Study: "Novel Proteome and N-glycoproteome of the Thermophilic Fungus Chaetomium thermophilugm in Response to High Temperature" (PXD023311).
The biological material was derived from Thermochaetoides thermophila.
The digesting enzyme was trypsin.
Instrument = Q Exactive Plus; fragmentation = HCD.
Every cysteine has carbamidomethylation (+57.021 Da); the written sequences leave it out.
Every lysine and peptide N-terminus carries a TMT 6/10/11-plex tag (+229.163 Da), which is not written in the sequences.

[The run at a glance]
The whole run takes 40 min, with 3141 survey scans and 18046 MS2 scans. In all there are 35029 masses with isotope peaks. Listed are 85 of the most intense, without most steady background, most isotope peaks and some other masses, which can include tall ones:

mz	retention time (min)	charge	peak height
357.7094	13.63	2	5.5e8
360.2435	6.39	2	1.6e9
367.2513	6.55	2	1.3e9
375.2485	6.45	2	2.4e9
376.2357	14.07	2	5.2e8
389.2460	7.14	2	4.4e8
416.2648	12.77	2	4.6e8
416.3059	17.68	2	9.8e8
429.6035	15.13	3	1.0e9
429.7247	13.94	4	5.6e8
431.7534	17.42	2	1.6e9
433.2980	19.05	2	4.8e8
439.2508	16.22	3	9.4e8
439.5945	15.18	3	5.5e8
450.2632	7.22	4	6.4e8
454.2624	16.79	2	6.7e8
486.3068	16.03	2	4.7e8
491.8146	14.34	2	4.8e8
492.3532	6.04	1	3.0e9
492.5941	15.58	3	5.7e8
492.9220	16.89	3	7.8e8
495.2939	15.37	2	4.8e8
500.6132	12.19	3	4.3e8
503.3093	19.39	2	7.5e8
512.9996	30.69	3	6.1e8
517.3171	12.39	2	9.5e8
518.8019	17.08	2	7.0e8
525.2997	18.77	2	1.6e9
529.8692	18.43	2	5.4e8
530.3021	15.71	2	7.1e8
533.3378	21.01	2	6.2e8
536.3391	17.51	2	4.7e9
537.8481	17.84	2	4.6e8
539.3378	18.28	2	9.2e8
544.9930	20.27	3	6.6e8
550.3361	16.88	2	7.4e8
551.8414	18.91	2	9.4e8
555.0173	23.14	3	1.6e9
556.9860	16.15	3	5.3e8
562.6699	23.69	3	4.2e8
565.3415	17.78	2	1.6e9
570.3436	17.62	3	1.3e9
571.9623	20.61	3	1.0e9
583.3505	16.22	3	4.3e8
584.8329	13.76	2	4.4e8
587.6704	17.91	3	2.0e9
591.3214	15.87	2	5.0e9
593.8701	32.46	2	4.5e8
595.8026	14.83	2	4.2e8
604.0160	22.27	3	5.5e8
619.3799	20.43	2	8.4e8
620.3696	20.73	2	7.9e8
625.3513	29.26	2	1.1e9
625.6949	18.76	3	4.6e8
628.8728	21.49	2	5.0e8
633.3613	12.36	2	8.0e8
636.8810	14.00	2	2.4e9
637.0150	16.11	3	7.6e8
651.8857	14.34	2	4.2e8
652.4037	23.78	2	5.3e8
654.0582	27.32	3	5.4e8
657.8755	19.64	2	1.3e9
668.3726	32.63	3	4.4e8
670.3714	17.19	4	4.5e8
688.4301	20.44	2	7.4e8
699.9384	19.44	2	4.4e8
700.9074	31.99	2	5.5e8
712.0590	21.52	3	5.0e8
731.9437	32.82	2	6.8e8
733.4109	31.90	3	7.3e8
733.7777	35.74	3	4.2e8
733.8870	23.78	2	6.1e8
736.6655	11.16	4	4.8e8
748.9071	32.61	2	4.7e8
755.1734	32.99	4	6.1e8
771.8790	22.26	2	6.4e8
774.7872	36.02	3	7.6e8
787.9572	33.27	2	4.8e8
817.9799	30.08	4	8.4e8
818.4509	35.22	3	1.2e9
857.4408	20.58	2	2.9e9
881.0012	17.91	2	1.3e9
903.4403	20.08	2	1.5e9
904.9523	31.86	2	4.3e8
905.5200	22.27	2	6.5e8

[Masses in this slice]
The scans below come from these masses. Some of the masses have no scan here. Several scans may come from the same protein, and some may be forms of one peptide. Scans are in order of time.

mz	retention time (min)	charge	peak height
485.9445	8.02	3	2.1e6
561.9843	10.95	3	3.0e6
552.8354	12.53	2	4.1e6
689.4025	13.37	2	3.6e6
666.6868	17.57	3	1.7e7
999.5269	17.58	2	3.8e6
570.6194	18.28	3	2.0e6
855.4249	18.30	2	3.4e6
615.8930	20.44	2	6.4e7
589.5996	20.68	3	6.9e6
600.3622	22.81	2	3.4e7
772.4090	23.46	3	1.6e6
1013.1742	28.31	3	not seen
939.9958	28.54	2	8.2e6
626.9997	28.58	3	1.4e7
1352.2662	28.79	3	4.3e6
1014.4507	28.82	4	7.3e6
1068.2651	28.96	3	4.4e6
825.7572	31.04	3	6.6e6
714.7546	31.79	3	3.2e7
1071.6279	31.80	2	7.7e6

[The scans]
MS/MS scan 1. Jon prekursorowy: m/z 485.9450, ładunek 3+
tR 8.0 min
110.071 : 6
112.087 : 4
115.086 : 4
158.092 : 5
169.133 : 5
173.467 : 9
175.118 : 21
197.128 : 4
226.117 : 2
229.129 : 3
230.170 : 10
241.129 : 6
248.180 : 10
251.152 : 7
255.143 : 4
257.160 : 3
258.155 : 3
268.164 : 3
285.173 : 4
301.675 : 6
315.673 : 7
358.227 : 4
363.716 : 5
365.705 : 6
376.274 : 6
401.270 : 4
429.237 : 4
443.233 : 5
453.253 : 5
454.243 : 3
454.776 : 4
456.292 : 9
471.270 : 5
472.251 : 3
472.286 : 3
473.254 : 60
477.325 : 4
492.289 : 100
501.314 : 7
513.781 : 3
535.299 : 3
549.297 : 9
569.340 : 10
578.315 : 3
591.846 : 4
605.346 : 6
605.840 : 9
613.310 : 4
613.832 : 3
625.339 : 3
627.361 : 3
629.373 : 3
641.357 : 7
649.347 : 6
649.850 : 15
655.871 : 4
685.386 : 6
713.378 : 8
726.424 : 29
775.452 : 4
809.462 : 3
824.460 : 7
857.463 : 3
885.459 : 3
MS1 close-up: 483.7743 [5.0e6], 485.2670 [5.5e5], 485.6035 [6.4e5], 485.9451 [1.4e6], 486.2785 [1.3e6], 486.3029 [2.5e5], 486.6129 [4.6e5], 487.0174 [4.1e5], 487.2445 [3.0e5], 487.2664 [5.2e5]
Leading candidate: AGDTRPQAAIAR, 99%
Fragment matches: 175.118: y1, 501.314: y5, 629.373: y6, 726.424: y7, 363.716: y7^2, 492.289: y9^2, 578.315: y11^2, 358.227: b2, 473.254: b3, 365.705: b5^2, 513.781: b8^2, 549.297: b9^2, 605.840: b10^2, 641.357: b11^2, 158.092: y1-NH3, 229.129: y2-NH3, 713.378: b5-NH3, 226.117: int(PQ), 258.155: int(TR), 453.253: int(RPQA), 112.087: Imm-R-NH3, 230.170: cleaved tag

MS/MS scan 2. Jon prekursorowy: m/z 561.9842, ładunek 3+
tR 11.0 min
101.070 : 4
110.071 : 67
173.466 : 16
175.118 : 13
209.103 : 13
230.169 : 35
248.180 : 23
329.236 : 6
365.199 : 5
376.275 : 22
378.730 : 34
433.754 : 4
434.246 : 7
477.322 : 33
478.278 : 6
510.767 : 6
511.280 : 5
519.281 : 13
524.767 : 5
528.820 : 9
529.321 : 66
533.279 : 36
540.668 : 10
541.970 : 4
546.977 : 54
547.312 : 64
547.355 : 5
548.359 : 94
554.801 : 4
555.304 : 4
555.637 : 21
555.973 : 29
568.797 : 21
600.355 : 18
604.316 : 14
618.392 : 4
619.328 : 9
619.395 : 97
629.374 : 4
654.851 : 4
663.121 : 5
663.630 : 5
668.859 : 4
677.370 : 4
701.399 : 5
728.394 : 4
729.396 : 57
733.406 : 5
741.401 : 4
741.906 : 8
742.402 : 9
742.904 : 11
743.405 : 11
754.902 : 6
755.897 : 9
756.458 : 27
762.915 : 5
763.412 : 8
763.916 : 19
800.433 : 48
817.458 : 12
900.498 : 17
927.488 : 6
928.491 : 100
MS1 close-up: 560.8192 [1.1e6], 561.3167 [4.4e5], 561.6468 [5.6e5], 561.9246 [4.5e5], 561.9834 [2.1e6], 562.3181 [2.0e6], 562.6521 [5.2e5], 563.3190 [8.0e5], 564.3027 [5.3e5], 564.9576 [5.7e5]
Leading candidate: VAEAEAQHAATK, 99%
Fragment matches: 376.275: y1, 477.322: y2, 548.359: y3, 619.395: y4, 756.458: y5, 378.730: y5^2, 478.278: y7^2, 329.236: b1, 529.321: b3, 600.355: b4, 729.396: b5, 800.433: b6, 928.491: b7, 533.279: b8^2, 568.797: b9^2, 604.316: b10^2, 433.754: y6-H2O^2, 434.246: y6-NH3^2, 524.767: b8-NH3^2, 701.399: a5, 900.498: a7, 209.103: int(HA), 101.070: Imm-Q, 110.071: Imm-H, 230.169: cleaved tag

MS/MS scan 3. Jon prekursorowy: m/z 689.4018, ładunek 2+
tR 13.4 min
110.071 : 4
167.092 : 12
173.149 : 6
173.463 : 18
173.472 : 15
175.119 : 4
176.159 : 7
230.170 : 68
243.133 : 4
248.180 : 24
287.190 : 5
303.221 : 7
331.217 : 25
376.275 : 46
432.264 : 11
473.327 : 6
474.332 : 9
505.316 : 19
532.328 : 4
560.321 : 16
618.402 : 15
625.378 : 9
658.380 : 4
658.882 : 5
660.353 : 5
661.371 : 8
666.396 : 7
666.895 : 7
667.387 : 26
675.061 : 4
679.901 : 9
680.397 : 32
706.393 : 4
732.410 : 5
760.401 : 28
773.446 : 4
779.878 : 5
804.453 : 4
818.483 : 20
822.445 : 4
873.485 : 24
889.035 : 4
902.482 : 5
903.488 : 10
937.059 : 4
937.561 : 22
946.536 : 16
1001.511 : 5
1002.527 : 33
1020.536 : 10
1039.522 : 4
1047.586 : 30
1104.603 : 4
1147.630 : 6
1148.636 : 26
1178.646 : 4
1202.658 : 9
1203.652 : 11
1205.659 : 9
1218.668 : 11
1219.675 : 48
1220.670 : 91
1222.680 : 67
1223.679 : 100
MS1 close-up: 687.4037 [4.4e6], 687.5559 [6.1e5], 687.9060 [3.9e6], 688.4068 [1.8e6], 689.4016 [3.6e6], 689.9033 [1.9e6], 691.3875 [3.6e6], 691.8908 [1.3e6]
Leading candidate: TTQEALEK, 99%
Fragment matches: 376.275: y1, 505.316: y2, 618.402: y3, 818.483: y5, 946.536: y6, 1047.586: y7, 331.217: b1, 432.264: b2, 560.321: b3, 760.401: b5, 873.485: b6, 1002.527: b7, 303.221: a1, 532.328: a3, 732.410: a5, 680.397: p-H2O^2, 230.170: cleaved tag

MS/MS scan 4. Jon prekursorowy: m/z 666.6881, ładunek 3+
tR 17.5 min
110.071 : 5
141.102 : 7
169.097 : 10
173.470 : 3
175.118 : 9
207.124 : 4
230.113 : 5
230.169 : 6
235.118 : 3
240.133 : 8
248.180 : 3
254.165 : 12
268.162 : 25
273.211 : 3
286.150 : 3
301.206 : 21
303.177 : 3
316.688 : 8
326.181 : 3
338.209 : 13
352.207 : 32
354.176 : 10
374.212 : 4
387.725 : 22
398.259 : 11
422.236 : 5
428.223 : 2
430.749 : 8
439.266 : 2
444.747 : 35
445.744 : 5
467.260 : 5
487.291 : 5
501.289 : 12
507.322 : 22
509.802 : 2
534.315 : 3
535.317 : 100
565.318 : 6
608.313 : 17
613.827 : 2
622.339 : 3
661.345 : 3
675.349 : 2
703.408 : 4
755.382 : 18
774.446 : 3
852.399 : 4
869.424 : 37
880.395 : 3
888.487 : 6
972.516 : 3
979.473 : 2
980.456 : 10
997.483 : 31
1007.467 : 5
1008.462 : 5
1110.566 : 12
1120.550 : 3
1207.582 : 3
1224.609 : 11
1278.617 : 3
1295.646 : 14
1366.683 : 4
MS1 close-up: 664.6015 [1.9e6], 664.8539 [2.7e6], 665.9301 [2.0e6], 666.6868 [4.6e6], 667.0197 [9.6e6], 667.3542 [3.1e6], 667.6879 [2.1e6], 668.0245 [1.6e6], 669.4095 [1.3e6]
Leading candidate: APHPAANLQNFYAAQR, 99%
Fragment matches: 175.118: y1, 303.177: y2, 374.212: y3, 608.313: y5, 755.382: y6, 869.424: y7, 997.483: y8, 1110.566: y9, 1224.609: y10, 1295.646: y11, 1366.683: y12, 301.206: b1, 398.259: b2, 535.317: b3, 268.162: b3^2, 316.688: b4^2, 703.408: b5, 352.207: b5^2, 774.446: b6, 387.725: b6^2, 888.487: b7, 444.747: b7^2, 501.289: b8^2, 565.318: b9^2, 622.339: b10^2, 286.150: y2-NH3, 428.223: y4-NH3, 852.399: y7-NH3, 980.456: y8-NH3, 1207.582: y10-NH3, 1278.617: y11-NH3, 613.827: b10-NH3^2, 273.211: a1, 507.322: a3, 141.102: int(PA-CO), 169.097: int(PA), 207.124: int(PH-CO), 235.118: int(PH), 240.133: int(PAA), 354.176: int(PAAN), 467.260: int(PAANL), 110.071: Imm-H, 230.169: cleaved tag

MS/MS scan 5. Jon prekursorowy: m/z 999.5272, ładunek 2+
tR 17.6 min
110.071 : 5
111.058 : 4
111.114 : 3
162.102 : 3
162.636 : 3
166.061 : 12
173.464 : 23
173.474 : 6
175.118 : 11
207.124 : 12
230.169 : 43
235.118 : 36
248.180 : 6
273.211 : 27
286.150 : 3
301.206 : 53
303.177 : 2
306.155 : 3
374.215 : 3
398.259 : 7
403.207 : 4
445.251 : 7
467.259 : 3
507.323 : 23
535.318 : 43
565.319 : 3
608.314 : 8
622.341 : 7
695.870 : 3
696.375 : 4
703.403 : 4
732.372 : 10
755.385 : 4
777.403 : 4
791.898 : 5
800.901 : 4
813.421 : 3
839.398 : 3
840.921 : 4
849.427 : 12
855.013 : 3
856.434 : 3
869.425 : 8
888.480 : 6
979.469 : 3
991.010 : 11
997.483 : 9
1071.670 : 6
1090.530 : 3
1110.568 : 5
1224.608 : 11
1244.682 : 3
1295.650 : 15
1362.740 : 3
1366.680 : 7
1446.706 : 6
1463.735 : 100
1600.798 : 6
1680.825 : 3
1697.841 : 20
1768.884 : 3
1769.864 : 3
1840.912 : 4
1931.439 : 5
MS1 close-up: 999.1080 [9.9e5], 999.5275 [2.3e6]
The same neutral mass as scan 4, at another charge and at about the same time. Shared peaks include that scan's y5, y6, y7, y8, y9, y10, y11 and y12.
Leading candidate: APHPAANLQNFYAAQR, 99%
Fragment matches: 175.118: y1, 303.177: y2, 374.215: y3, 445.251: y4, 608.314: y5, 755.385: y6, 869.425: y7, 997.483: y8, 1110.568: y9, 1224.608: y10, 1295.650: y11, 1366.680: y12, 1463.735: y13, 732.372: y13^2, 1600.798: y14, 800.901: y14^2, 1697.841: y15, 849.427: y15^2, 301.206: b1, 398.259: b2, 535.318: b3, 703.403: b5, 888.480: b7, 565.319: b9^2, 622.341: b10^2, 695.870: b11^2, 777.403: b12^2, 286.150: y2-NH3, 1446.706: y13-NH3, 1680.825: y15-NH3, 840.921: y15-NH3^2, 273.211: a1, 507.323: a3, 991.010: p-NH3^2, 207.124: int(PH-CO), 235.118: int(PH), 306.155: int(HPA), 403.207: int(PHPA), 467.259: int(PAANL), 110.071: Imm-H, 230.169: cleaved tag, 696.375: b11^2 13C

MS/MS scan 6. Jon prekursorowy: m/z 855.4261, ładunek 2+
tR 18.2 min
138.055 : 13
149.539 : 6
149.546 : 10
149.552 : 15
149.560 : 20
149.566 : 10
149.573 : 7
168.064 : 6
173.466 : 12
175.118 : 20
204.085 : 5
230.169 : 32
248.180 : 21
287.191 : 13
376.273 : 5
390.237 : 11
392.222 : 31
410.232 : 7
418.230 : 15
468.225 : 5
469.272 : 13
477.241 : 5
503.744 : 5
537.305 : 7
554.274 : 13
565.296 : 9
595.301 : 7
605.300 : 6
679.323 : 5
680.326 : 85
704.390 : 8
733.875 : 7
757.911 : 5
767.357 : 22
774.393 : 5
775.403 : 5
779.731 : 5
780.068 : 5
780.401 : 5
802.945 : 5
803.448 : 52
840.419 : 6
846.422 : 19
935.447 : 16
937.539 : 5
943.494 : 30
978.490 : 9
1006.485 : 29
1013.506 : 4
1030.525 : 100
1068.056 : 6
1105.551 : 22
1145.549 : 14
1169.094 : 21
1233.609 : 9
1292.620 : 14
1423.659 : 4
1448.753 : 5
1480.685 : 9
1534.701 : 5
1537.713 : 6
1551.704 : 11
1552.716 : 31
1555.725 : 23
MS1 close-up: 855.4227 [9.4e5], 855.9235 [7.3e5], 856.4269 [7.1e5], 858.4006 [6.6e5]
Leading candidate: GMFDSPAAVQQSSR, 99%
Fragment matches: 175.118: y1, 477.241: y4, 605.300: y5, 775.403: y7, 943.494: y9, 1030.525: y10, 1145.549: y11, 1292.620: y12, 1423.659: y13, 287.191: b1, 418.230: b2, 565.296: b3, 680.326: b4, 767.357: b5, 935.447: b7, 1006.485: b8, 1105.551: b9, 1233.609: b10, 1013.506: y10-NH3, 390.237: a2, 537.305: a3, 978.490: a8, 846.422: p-H2O^2, 230.169: cleaved tag

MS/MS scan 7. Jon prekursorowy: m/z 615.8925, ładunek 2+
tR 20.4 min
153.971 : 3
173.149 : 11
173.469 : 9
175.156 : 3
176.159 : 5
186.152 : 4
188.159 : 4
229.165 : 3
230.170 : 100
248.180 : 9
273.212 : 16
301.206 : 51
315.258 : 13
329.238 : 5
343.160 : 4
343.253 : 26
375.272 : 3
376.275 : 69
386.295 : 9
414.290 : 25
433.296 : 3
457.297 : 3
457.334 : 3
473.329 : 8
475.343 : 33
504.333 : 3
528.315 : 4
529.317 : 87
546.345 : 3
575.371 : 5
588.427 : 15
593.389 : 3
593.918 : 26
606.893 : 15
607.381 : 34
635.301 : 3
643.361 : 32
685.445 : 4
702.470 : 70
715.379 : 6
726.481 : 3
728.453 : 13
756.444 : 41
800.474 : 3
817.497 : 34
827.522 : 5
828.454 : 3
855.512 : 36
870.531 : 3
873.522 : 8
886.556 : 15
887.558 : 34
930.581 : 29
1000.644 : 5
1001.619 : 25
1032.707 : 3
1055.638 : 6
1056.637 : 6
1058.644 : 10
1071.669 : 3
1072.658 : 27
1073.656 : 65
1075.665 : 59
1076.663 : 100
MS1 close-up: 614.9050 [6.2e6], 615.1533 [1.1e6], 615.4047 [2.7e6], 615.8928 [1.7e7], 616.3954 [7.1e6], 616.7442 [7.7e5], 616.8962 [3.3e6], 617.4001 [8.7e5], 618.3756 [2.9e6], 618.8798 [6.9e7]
Leading candidate: AIDNLVK, 90% / ALDNIVK, 10%
The I/L forms fit the peaks equally well.
Fragment matches (first sequence): 376.275: y1, 475.343: y2, 588.427: y3, 702.470: y4, 817.497: y5, 930.581: y6, 301.206: b1, 414.290: b2, 529.317: b3, 643.361: b4, 756.444: b5, 855.512: b6, 457.334: y2-H2O, 685.445: y4-NH3, 800.474: y5-NH3, 273.212: a1, 386.295: a2, 728.453: a5, 827.522: a6, 606.893: p-H2O^2, 607.381: p-NH3^2, 343.160: int(IDN), 230.170: cleaved tag

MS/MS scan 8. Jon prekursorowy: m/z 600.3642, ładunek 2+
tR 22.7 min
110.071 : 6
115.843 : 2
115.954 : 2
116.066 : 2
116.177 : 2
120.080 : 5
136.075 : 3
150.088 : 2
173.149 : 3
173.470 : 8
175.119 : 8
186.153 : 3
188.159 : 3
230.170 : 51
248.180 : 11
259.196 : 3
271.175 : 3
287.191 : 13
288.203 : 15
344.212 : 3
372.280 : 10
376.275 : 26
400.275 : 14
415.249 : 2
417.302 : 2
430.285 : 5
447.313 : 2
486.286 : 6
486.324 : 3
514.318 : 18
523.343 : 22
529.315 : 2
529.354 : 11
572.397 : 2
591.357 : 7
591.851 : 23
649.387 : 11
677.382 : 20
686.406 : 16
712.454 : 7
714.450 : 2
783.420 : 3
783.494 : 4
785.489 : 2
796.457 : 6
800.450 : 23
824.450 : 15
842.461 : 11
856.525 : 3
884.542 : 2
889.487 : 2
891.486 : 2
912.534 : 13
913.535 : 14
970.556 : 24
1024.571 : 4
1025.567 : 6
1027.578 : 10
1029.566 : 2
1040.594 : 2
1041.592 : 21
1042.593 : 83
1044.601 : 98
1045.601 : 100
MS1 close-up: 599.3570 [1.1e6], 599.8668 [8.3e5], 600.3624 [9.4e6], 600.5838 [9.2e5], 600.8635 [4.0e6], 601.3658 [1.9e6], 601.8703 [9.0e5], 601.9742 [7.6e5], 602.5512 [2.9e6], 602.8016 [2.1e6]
Leading candidate: NAAIIAELR, 90%
Fragment matches: 175.119: y1, 288.203: y2, 714.450: y6, 785.489: y7, 856.525: y8, 344.212: b1, 415.249: b2, 486.286: b3, 712.454: b5, 783.494: b6, 912.534: b7, 271.175: y2-NH3, 884.542: a7, 591.357: p-H2O^2, 591.851: p-NH3^2, 230.170: cleaved tag, 913.535: b7 13C

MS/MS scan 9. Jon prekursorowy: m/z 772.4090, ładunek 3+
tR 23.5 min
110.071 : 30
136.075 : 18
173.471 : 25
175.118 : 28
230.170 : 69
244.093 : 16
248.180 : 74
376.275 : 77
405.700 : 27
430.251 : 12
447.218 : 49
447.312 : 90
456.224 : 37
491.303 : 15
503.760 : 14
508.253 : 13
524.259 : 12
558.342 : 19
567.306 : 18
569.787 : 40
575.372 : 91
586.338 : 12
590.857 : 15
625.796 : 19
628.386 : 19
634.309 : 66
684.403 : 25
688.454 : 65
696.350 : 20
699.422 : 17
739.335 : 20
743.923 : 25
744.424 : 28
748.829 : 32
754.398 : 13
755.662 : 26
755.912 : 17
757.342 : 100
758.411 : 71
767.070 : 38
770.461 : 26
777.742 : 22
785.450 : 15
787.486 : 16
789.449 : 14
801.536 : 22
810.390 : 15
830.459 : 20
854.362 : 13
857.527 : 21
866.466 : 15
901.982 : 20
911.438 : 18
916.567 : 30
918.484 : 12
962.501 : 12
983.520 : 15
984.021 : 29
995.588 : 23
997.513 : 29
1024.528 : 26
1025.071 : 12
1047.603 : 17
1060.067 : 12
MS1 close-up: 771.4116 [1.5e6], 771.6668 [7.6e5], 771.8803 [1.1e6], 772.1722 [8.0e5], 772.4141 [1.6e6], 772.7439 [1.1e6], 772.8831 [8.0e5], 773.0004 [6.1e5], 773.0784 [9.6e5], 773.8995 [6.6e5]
Leading candidate: AEHENTLNEMDLLQAK via the M+1 peak, 99%
Fragment matches: 376.275: y1, 447.312: y2, 575.372: y3, 688.454: y4, 801.536: y5, 916.567: y6, 1047.603: y7, 430.251: b2, 567.306: b3, 696.350: b4, 810.390: b5, 405.700: b5^2, 911.438: b6, 456.224: b6^2, 1024.528: b7, 569.787: b8^2, 634.309: b9^2, 757.342: b11^2, 558.342: y3-NH3, 447.218: b6-H2O^2, 503.760: b7-H2O^2, 625.796: b9-NH3^2, 748.829: b11-NH3^2, 244.093: int(EN), 110.071: Imm-H, 230.170: cleaved tag

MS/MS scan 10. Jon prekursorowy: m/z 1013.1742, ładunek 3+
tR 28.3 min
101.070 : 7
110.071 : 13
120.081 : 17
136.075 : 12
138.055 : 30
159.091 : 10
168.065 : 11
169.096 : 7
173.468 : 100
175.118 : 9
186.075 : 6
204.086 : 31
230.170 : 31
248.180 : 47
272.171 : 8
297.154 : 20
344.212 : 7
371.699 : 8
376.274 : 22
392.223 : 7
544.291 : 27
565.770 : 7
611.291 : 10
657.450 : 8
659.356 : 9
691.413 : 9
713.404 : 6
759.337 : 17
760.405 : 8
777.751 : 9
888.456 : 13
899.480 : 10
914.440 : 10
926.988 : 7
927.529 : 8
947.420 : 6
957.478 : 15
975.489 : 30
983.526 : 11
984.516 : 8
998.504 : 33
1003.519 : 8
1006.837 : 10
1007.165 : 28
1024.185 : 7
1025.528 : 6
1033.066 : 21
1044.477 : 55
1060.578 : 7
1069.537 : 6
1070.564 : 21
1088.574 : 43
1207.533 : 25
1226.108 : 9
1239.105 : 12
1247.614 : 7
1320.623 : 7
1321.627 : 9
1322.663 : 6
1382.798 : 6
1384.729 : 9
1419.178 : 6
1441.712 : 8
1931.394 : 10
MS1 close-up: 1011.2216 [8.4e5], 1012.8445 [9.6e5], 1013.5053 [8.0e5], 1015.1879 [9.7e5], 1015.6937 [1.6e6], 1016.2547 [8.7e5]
Leading candidate: unknown

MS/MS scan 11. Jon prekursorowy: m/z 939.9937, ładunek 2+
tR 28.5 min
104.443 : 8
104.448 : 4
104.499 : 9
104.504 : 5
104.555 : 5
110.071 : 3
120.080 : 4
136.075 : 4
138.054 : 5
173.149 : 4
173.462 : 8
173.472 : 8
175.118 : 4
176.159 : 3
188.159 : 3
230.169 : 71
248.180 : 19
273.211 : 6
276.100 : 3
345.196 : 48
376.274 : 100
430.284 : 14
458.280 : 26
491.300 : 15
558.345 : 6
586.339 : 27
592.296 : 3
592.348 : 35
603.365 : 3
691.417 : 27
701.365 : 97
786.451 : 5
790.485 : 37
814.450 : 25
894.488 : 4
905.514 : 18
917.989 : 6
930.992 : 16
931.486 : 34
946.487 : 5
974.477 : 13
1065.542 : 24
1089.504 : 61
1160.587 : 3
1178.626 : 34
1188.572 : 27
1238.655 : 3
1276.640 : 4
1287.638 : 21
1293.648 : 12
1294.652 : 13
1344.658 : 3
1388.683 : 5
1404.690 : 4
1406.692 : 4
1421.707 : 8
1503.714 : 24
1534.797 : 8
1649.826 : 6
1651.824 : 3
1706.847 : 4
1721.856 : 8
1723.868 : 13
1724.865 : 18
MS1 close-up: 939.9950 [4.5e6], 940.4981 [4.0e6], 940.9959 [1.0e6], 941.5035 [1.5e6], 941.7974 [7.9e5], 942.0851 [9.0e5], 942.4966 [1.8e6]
Leading candidate: DLQDLCDVVTDK, 99%
Fragment matches: 376.274: y1, 491.300: y2, 592.348: y3, 691.417: y4, 790.485: y5, 905.514: y6, 1065.542: y7, 1178.626: y8, 1293.648: y9, 1421.707: y10, 1534.797: y11, 345.196: b1, 458.280: b2, 586.339: b3, 701.365: b4, 814.450: b5, 974.477: b6, 1089.504: b7, 1188.572: b8, 1287.638: b9, 1388.683: b10, 1503.714: b11, 1404.690: y10-NH3, 430.284: a2, 558.345: a3, 786.451: a5, 946.487: a6, 930.992: p-H2O^2, 931.486: p-NH3^2, 230.169: cleaved tag, 1294.652: y9 13C

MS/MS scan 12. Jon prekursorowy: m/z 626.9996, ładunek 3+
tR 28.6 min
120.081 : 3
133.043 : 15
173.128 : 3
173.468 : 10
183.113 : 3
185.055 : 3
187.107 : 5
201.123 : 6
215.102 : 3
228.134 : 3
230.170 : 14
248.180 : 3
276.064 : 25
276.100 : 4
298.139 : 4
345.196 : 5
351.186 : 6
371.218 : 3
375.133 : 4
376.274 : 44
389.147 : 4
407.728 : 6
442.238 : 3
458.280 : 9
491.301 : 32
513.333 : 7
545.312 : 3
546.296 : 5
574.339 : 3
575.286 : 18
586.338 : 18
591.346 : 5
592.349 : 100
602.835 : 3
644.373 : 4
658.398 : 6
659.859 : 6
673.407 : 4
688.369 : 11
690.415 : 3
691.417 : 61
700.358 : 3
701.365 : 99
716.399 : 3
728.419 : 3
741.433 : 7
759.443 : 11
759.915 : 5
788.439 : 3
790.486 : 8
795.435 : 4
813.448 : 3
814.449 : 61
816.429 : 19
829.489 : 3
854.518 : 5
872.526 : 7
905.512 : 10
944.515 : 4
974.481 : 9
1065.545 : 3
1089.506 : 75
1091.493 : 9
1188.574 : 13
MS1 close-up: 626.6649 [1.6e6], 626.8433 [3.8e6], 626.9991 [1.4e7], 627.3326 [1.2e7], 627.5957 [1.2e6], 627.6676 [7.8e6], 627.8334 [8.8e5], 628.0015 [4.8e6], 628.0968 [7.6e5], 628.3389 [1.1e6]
Same neutral mass as scan 11, at another charge and at about the same time. The peaks in common include that scan's b8, y1, y2, y3, y4, y5, y6 and y7.
Leading candidate: DLQDLCDVVTDK, 99%
Fragment matches: 376.274: y1, 491.301: y2, 592.349: y3, 691.417: y4, 790.486: y5, 905.512: y6, 1065.545: y7, 345.196: b1, 458.280: b2, 586.338: b3, 701.365: b4, 814.449: b5, 974.481: b6, 1089.506: b7, 1188.574: b8, 574.339: y3-H2O, 673.407: y4-H2O, 173.128: int(VT-CO), 183.113: int(VT-H2O), 187.107: int(DV-CO), 201.123: int(VT), 215.102: int(DV), 276.064: int(CD), 375.133: int(CDV), 389.147: int(DLC), 133.043: Imm-C(cam), 230.170: cleaved tag

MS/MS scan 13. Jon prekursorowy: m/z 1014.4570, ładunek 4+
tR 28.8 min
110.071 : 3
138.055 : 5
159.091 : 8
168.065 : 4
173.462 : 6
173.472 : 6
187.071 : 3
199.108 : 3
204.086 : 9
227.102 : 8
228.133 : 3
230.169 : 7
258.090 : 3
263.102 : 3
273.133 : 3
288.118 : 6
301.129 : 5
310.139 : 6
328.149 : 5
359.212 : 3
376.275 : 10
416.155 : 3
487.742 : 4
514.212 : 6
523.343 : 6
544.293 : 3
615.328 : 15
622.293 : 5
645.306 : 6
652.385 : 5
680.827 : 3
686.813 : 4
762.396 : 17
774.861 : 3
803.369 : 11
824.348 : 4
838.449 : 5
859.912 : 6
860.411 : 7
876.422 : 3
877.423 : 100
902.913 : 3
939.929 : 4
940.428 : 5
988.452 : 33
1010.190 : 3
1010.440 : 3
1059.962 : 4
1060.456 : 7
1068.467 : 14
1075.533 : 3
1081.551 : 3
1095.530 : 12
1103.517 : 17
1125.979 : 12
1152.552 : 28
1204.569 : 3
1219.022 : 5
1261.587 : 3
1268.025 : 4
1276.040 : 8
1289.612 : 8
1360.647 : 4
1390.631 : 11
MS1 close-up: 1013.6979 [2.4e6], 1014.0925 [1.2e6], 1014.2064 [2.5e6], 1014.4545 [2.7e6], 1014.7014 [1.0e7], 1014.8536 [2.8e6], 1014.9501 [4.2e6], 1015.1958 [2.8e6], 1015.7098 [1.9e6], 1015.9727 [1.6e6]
Leading candidate: EQGAFDPETGEINWDCPCLGGMAHGPCGEEFK via the M+1 peak, 95%
Fragment matches: 376.275: y1, 523.343: y2, 652.385: y3, 838.449: y5, 1095.530: y7, 1152.552: y8, 1289.612: y9, 645.306: y9^2, 1360.647: y10, 680.827: y10^2, 774.861: y12^2, 803.369: y13^2, 859.912: y14^2, 939.929: y15^2, 988.452: y16^2, 1068.467: y17^2, 1125.979: y18^2, 1219.022: y19^2, 1276.040: y20^2, 359.212: b1, 544.293: b3, 615.328: b4, 762.396: b5, 877.423: b6, 1103.517: b8, 1204.569: b9, 1261.587: b10, 1390.631: b11, 1059.962: y17-NH3^2, 187.071: int(GE), 199.108: int(PE-CO), 227.102: int(PE), 228.133: int(IN), 258.090: int(CP), 263.102: int(FD), 273.133: int(NW-CO), 288.118: int(ETG), 301.129: int(NW), 310.139: int(PET-H2O), 328.149: int(PET), 416.155: int(NWD), 514.212: int(PETGE), 110.071: Imm-H, 159.091: Imm-W, 230.169: cleaved tag, 860.411: y14^2 13C, 940.428: y15^2 13C, 1060.456: y17-NH3^2 13C

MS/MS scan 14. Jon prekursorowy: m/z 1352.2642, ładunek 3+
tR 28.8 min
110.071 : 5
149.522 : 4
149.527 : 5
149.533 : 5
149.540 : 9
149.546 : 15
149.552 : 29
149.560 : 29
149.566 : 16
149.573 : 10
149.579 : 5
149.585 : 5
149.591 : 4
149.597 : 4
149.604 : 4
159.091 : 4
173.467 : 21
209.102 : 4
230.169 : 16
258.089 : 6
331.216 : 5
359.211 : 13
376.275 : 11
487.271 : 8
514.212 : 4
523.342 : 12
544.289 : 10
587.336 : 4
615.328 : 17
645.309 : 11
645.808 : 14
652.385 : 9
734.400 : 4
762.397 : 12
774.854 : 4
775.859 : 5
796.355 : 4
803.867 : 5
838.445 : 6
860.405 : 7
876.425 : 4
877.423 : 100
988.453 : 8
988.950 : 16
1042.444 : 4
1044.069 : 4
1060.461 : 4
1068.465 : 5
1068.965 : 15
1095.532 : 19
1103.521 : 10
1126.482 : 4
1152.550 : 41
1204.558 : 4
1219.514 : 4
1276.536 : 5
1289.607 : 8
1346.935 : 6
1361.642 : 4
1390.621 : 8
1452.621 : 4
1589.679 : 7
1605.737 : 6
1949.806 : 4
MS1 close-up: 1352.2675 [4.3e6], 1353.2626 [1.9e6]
Leading candidate: EQGAFDPETGEIN(deam)WDCPCLGGMAHGPCGEEFK, 70% / EQGAFDPETGEINWDCPCLGGMAHGPCGEEFK via the M+1 peak, 20%
The 1 Da shift has two readings: isotope or deamidation.
Fragment matches (first sequence): 376.275: y1, 523.342: y2, 652.385: y3, 838.445: y5, 1095.532: y7, 1152.550: y8, 1289.607: y9, 645.309: y9^2, 774.854: y12^2, 1605.737: y13, 988.453: y16^2, 1068.465: y17^2, 1276.536: y20^2, 1589.679: y26^2, 359.211: b1, 487.271: b2, 544.289: b3, 615.328: b4, 762.397: b5, 877.423: b6, 1103.521: b8, 1204.558: b9, 1390.621: b11, 331.216: a1, 587.336: a4, 734.400: a5, 209.102: int(AH), 258.089: int(CP), 514.212: int(PETGE), 110.071: Imm-H, 159.091: Imm-W, 230.169: cleaved tag, 645.808: y9^2 13C, 988.950: y16^2 13C

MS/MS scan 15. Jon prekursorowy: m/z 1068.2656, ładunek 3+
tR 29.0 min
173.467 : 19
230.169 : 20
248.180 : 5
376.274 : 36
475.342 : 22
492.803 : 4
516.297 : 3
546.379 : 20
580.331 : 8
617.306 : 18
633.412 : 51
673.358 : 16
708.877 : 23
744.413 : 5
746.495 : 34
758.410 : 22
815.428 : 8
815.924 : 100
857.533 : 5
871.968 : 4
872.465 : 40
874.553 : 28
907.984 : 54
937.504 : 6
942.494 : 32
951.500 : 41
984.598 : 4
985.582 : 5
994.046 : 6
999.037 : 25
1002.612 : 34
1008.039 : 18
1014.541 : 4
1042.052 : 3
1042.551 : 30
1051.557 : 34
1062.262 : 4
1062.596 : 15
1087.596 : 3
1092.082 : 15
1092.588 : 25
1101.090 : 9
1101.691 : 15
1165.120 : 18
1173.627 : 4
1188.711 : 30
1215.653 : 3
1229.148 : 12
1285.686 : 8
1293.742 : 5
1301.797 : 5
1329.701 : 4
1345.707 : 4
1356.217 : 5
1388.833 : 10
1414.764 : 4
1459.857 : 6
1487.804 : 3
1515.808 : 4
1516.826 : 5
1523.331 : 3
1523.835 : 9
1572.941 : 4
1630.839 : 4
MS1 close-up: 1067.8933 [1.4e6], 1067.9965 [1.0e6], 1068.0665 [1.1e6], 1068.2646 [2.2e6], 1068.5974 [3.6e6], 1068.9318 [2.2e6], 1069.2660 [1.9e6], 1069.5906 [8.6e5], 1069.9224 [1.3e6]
Leading candidate: SGQDKGQGEAVDLASLSVQQLSAVK, 99%
Fragment matches: 376.274: y1, 475.342: y2, 546.379: y3, 633.412: y4, 746.495: y5, 874.553: y6, 1002.612: y7, 1188.711: y9, 1301.797: y10, 1388.833: y11, 1459.857: y12, 1572.941: y13, 1293.742: y21^2, 617.306: b4, 516.297: b6^2, 580.331: b7^2, 1345.707: b9, 673.358: b9^2, 708.877: b10^2, 1515.808: b11, 758.410: b11^2, 1630.839: b12, 815.924: b12^2, 872.465: b13^2, 907.984: b14^2, 951.500: b15^2, 1008.039: b16^2, 1051.557: b17^2, 1101.090: b18^2, 1165.120: b19^2, 1229.148: b20^2, 1285.686: b21^2, 857.533: y6-NH3, 984.598: y7-H2O, 985.582: y7-NH3, 492.803: y7-H2O^2, 942.494: b15-H2O^2, 999.037: b16-H2O^2, 1042.551: b17-H2O^2, 1092.082: b18-H2O^2, 1356.217: b23-NH3^2, 1062.262: p-H2O^3, 1062.596: p-NH3^3, 230.169: cleaved tag, 1092.588: b18-H2O^2 13C

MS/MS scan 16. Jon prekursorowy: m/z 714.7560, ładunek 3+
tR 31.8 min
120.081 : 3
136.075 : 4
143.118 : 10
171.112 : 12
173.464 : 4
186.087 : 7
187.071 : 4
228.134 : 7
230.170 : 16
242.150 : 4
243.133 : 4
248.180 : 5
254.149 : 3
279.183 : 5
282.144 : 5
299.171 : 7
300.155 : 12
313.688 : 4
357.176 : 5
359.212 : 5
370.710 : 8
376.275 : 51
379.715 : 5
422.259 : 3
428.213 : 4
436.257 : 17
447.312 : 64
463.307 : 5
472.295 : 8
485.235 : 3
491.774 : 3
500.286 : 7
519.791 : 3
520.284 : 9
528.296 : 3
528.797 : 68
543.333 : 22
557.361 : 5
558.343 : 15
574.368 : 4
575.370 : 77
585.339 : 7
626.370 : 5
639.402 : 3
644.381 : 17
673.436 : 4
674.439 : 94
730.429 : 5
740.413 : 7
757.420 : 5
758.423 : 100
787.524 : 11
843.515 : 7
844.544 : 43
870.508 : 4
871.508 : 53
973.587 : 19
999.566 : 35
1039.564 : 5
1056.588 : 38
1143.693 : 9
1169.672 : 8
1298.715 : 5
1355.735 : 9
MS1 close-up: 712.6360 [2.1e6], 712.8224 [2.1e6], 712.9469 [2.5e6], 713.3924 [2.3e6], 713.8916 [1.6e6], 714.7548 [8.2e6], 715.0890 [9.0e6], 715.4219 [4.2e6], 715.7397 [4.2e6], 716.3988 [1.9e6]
Leading candidate: ELATNIQGLEGIVQAK, 99%
Fragment matches: 376.275: y1, 447.312: y2, 575.370: y3, 674.439: y4, 787.524: y5, 844.544: y6, 973.587: y7, 1143.693: y9, 359.212: b1, 472.295: b2, 543.333: b3, 644.381: b4, 758.423: b5, 871.508: b6, 999.566: b7, 1056.588: b8, 1169.672: b9, 1298.715: b10, 1355.735: b11, 557.361: y3-H2O, 558.343: y3-NH3, 626.370: b4-H2O, 740.413: b5-H2O, 1039.564: b8-NH3, 730.429: a5, 843.515: a6, 143.118: int(GL-CO), 171.112: int(GL), 186.087: int(QG), 187.071: int(EG), 228.134: int(NI), 242.150: int(IQ), 243.133: int(LE), 282.144: int(GLE-H2O), 299.171: int(IQG), 300.155: int(GLE), 357.176: int(GLEG), 428.213: int(QGLE), 230.170: cleaved tag

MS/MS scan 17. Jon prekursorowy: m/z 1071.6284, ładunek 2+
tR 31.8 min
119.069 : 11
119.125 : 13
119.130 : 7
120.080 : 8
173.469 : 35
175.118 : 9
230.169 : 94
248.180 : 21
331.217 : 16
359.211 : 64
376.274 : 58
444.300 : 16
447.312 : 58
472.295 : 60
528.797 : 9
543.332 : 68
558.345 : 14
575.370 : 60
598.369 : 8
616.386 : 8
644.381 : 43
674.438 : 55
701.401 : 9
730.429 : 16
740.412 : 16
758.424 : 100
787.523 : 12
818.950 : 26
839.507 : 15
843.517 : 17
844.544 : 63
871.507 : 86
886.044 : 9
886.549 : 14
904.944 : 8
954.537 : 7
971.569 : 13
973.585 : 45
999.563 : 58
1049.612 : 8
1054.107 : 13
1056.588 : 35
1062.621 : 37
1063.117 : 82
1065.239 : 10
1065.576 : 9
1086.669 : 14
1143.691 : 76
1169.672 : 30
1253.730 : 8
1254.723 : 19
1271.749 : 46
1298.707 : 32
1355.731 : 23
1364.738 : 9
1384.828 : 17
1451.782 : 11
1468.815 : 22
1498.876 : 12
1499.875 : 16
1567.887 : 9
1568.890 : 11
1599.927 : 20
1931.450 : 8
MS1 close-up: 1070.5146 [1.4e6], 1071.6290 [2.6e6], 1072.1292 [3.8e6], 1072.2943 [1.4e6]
Same neutral mass as scan 16, at another charge and at about the same time. Shared peaks include scan 16's y1, y2, y3, y4, y5, y6, y7 and y9.
Leading candidate: ELATNIQGLEGIVQAK, 99%
Fragment matches: 376.274: y1, 447.312: y2, 575.370: y3, 674.438: y4, 787.523: y5, 844.544: y6, 973.585: y7, 1086.669: y8, 1143.691: y9, 1271.749: y10, 1384.828: y11, 1498.876: y12, 1599.927: y13, 359.211: b1, 472.295: b2, 543.332: b3, 644.381: b4, 758.424: b5, 871.507: b6, 999.563: b7, 1056.588: b8, 1169.672: b9, 1298.707: b10, 1355.731: b11, 1468.815: b12, 1567.887: b13, 558.345: y3-NH3, 1253.730: y10-H2O, 1254.723: y10-NH3, 740.412: b5-H2O, 1451.782: b12-NH3, 331.217: a1, 444.300: a2, 616.386: a4, 730.429: a5, 843.517: a6, 971.569: a7, 1062.621: p-H2O^2, 1063.117: p-NH3^2, 230.169: cleaved tag, 1499.875: y12 13C, 1568.890: b13 13C

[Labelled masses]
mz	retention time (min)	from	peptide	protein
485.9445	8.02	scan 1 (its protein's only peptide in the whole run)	AGDTRPQAAIAR	NOT2/NOT3/NOT5 C-terminal domain-containing protein (G0S5I2) (rests on one peptide)
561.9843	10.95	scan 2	VAEAEAQHAATK	Putative kinesin family protein (G0RZW3)
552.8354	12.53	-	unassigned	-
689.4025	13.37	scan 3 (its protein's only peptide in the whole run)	TTQEALEK	Glutathione S-transferase kappa 1 (G0SHE1) (rests on one peptide)
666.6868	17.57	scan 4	APHPAANLQNFYAAQR	Uncharacterized protein (G0RYE4)
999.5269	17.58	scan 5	APHPAANLQNFYAAQR	Uncharacterized protein (G0RYE4)
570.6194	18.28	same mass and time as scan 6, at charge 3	GMFDSPAAVQQSSR	Uncharacterized protein (G0RYE4)
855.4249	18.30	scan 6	GMFDSPAAVQQSSR	Uncharacterized protein (G0RYE4)
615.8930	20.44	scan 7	AIDNLVK	Uncharacterized protein (G0RYE4)
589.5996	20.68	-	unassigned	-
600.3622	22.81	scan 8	NAAIIAELR	Putative kinesin family protein (G0RZW3)
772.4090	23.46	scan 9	AEHENTLNEMDLLQAK via the M+1 peak	Putative kinesin family protein (G0RZW3)
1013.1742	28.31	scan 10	unassigned	-
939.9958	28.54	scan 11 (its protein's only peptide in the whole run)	DLQDLCDVVTDK	DNA-directed RNA polymerase-like protein (G0S4Q4) (rests on one peptide)
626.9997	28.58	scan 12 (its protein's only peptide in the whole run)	DLQDLCDVVTDK	DNA-directed RNA polymerase-like protein (G0S4Q4) (rests on one peptide)
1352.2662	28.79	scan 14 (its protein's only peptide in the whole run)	EQGAFDPETGEIN(deam)WDCPCLGGMAHGPCGEEFK (uncertain)	Mitochondrial intermembrane space import and assembly protein 40 (G0SG38) (rests on one peptide)
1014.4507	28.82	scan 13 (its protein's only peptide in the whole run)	EQGAFDPETGEINWDCPCLGGMAHGPCGEEFK via the M+1 peak	Mitochondrial intermembrane space import and assembly protein 40 (G0SG38) (rests on one peptide)
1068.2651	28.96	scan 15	SGQDKGQGEAVDLASLSVQQLSAVK	Uncharacterized protein (G0S070)
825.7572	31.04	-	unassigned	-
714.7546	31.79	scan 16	ELATNIQGLEGIVQAK	Uncharacterized protein (G0S070)
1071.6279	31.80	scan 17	ELATNIQGLEGIVQAK	Uncharacterized protein (G0S070)

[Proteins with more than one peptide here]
- Scans 2, 8 and 9: 3 peptides of Putative kinesin family protein (CTHT_0004430, G0RZW3, Chaetomium thermophilum). These scans cover residues 643-651, 833-848 and 1385-1396 of its 1851 residues.
- Scans 4, 5, 6 and 7: 3 peptides of Uncharacterized protein (CTHT_0006400, G0RYE4, Chaetomium thermophilum). These scans cover residues 52-58, 108-123 and 293-306 of its 424 residues.
- Scans 15, 16 and 17: 2 peptides of Uncharacterized protein (CTHT_0008950, G0S070, Chaetomium thermophilum). These scans cover residues 5-29 and 120-135 of its 164 residues.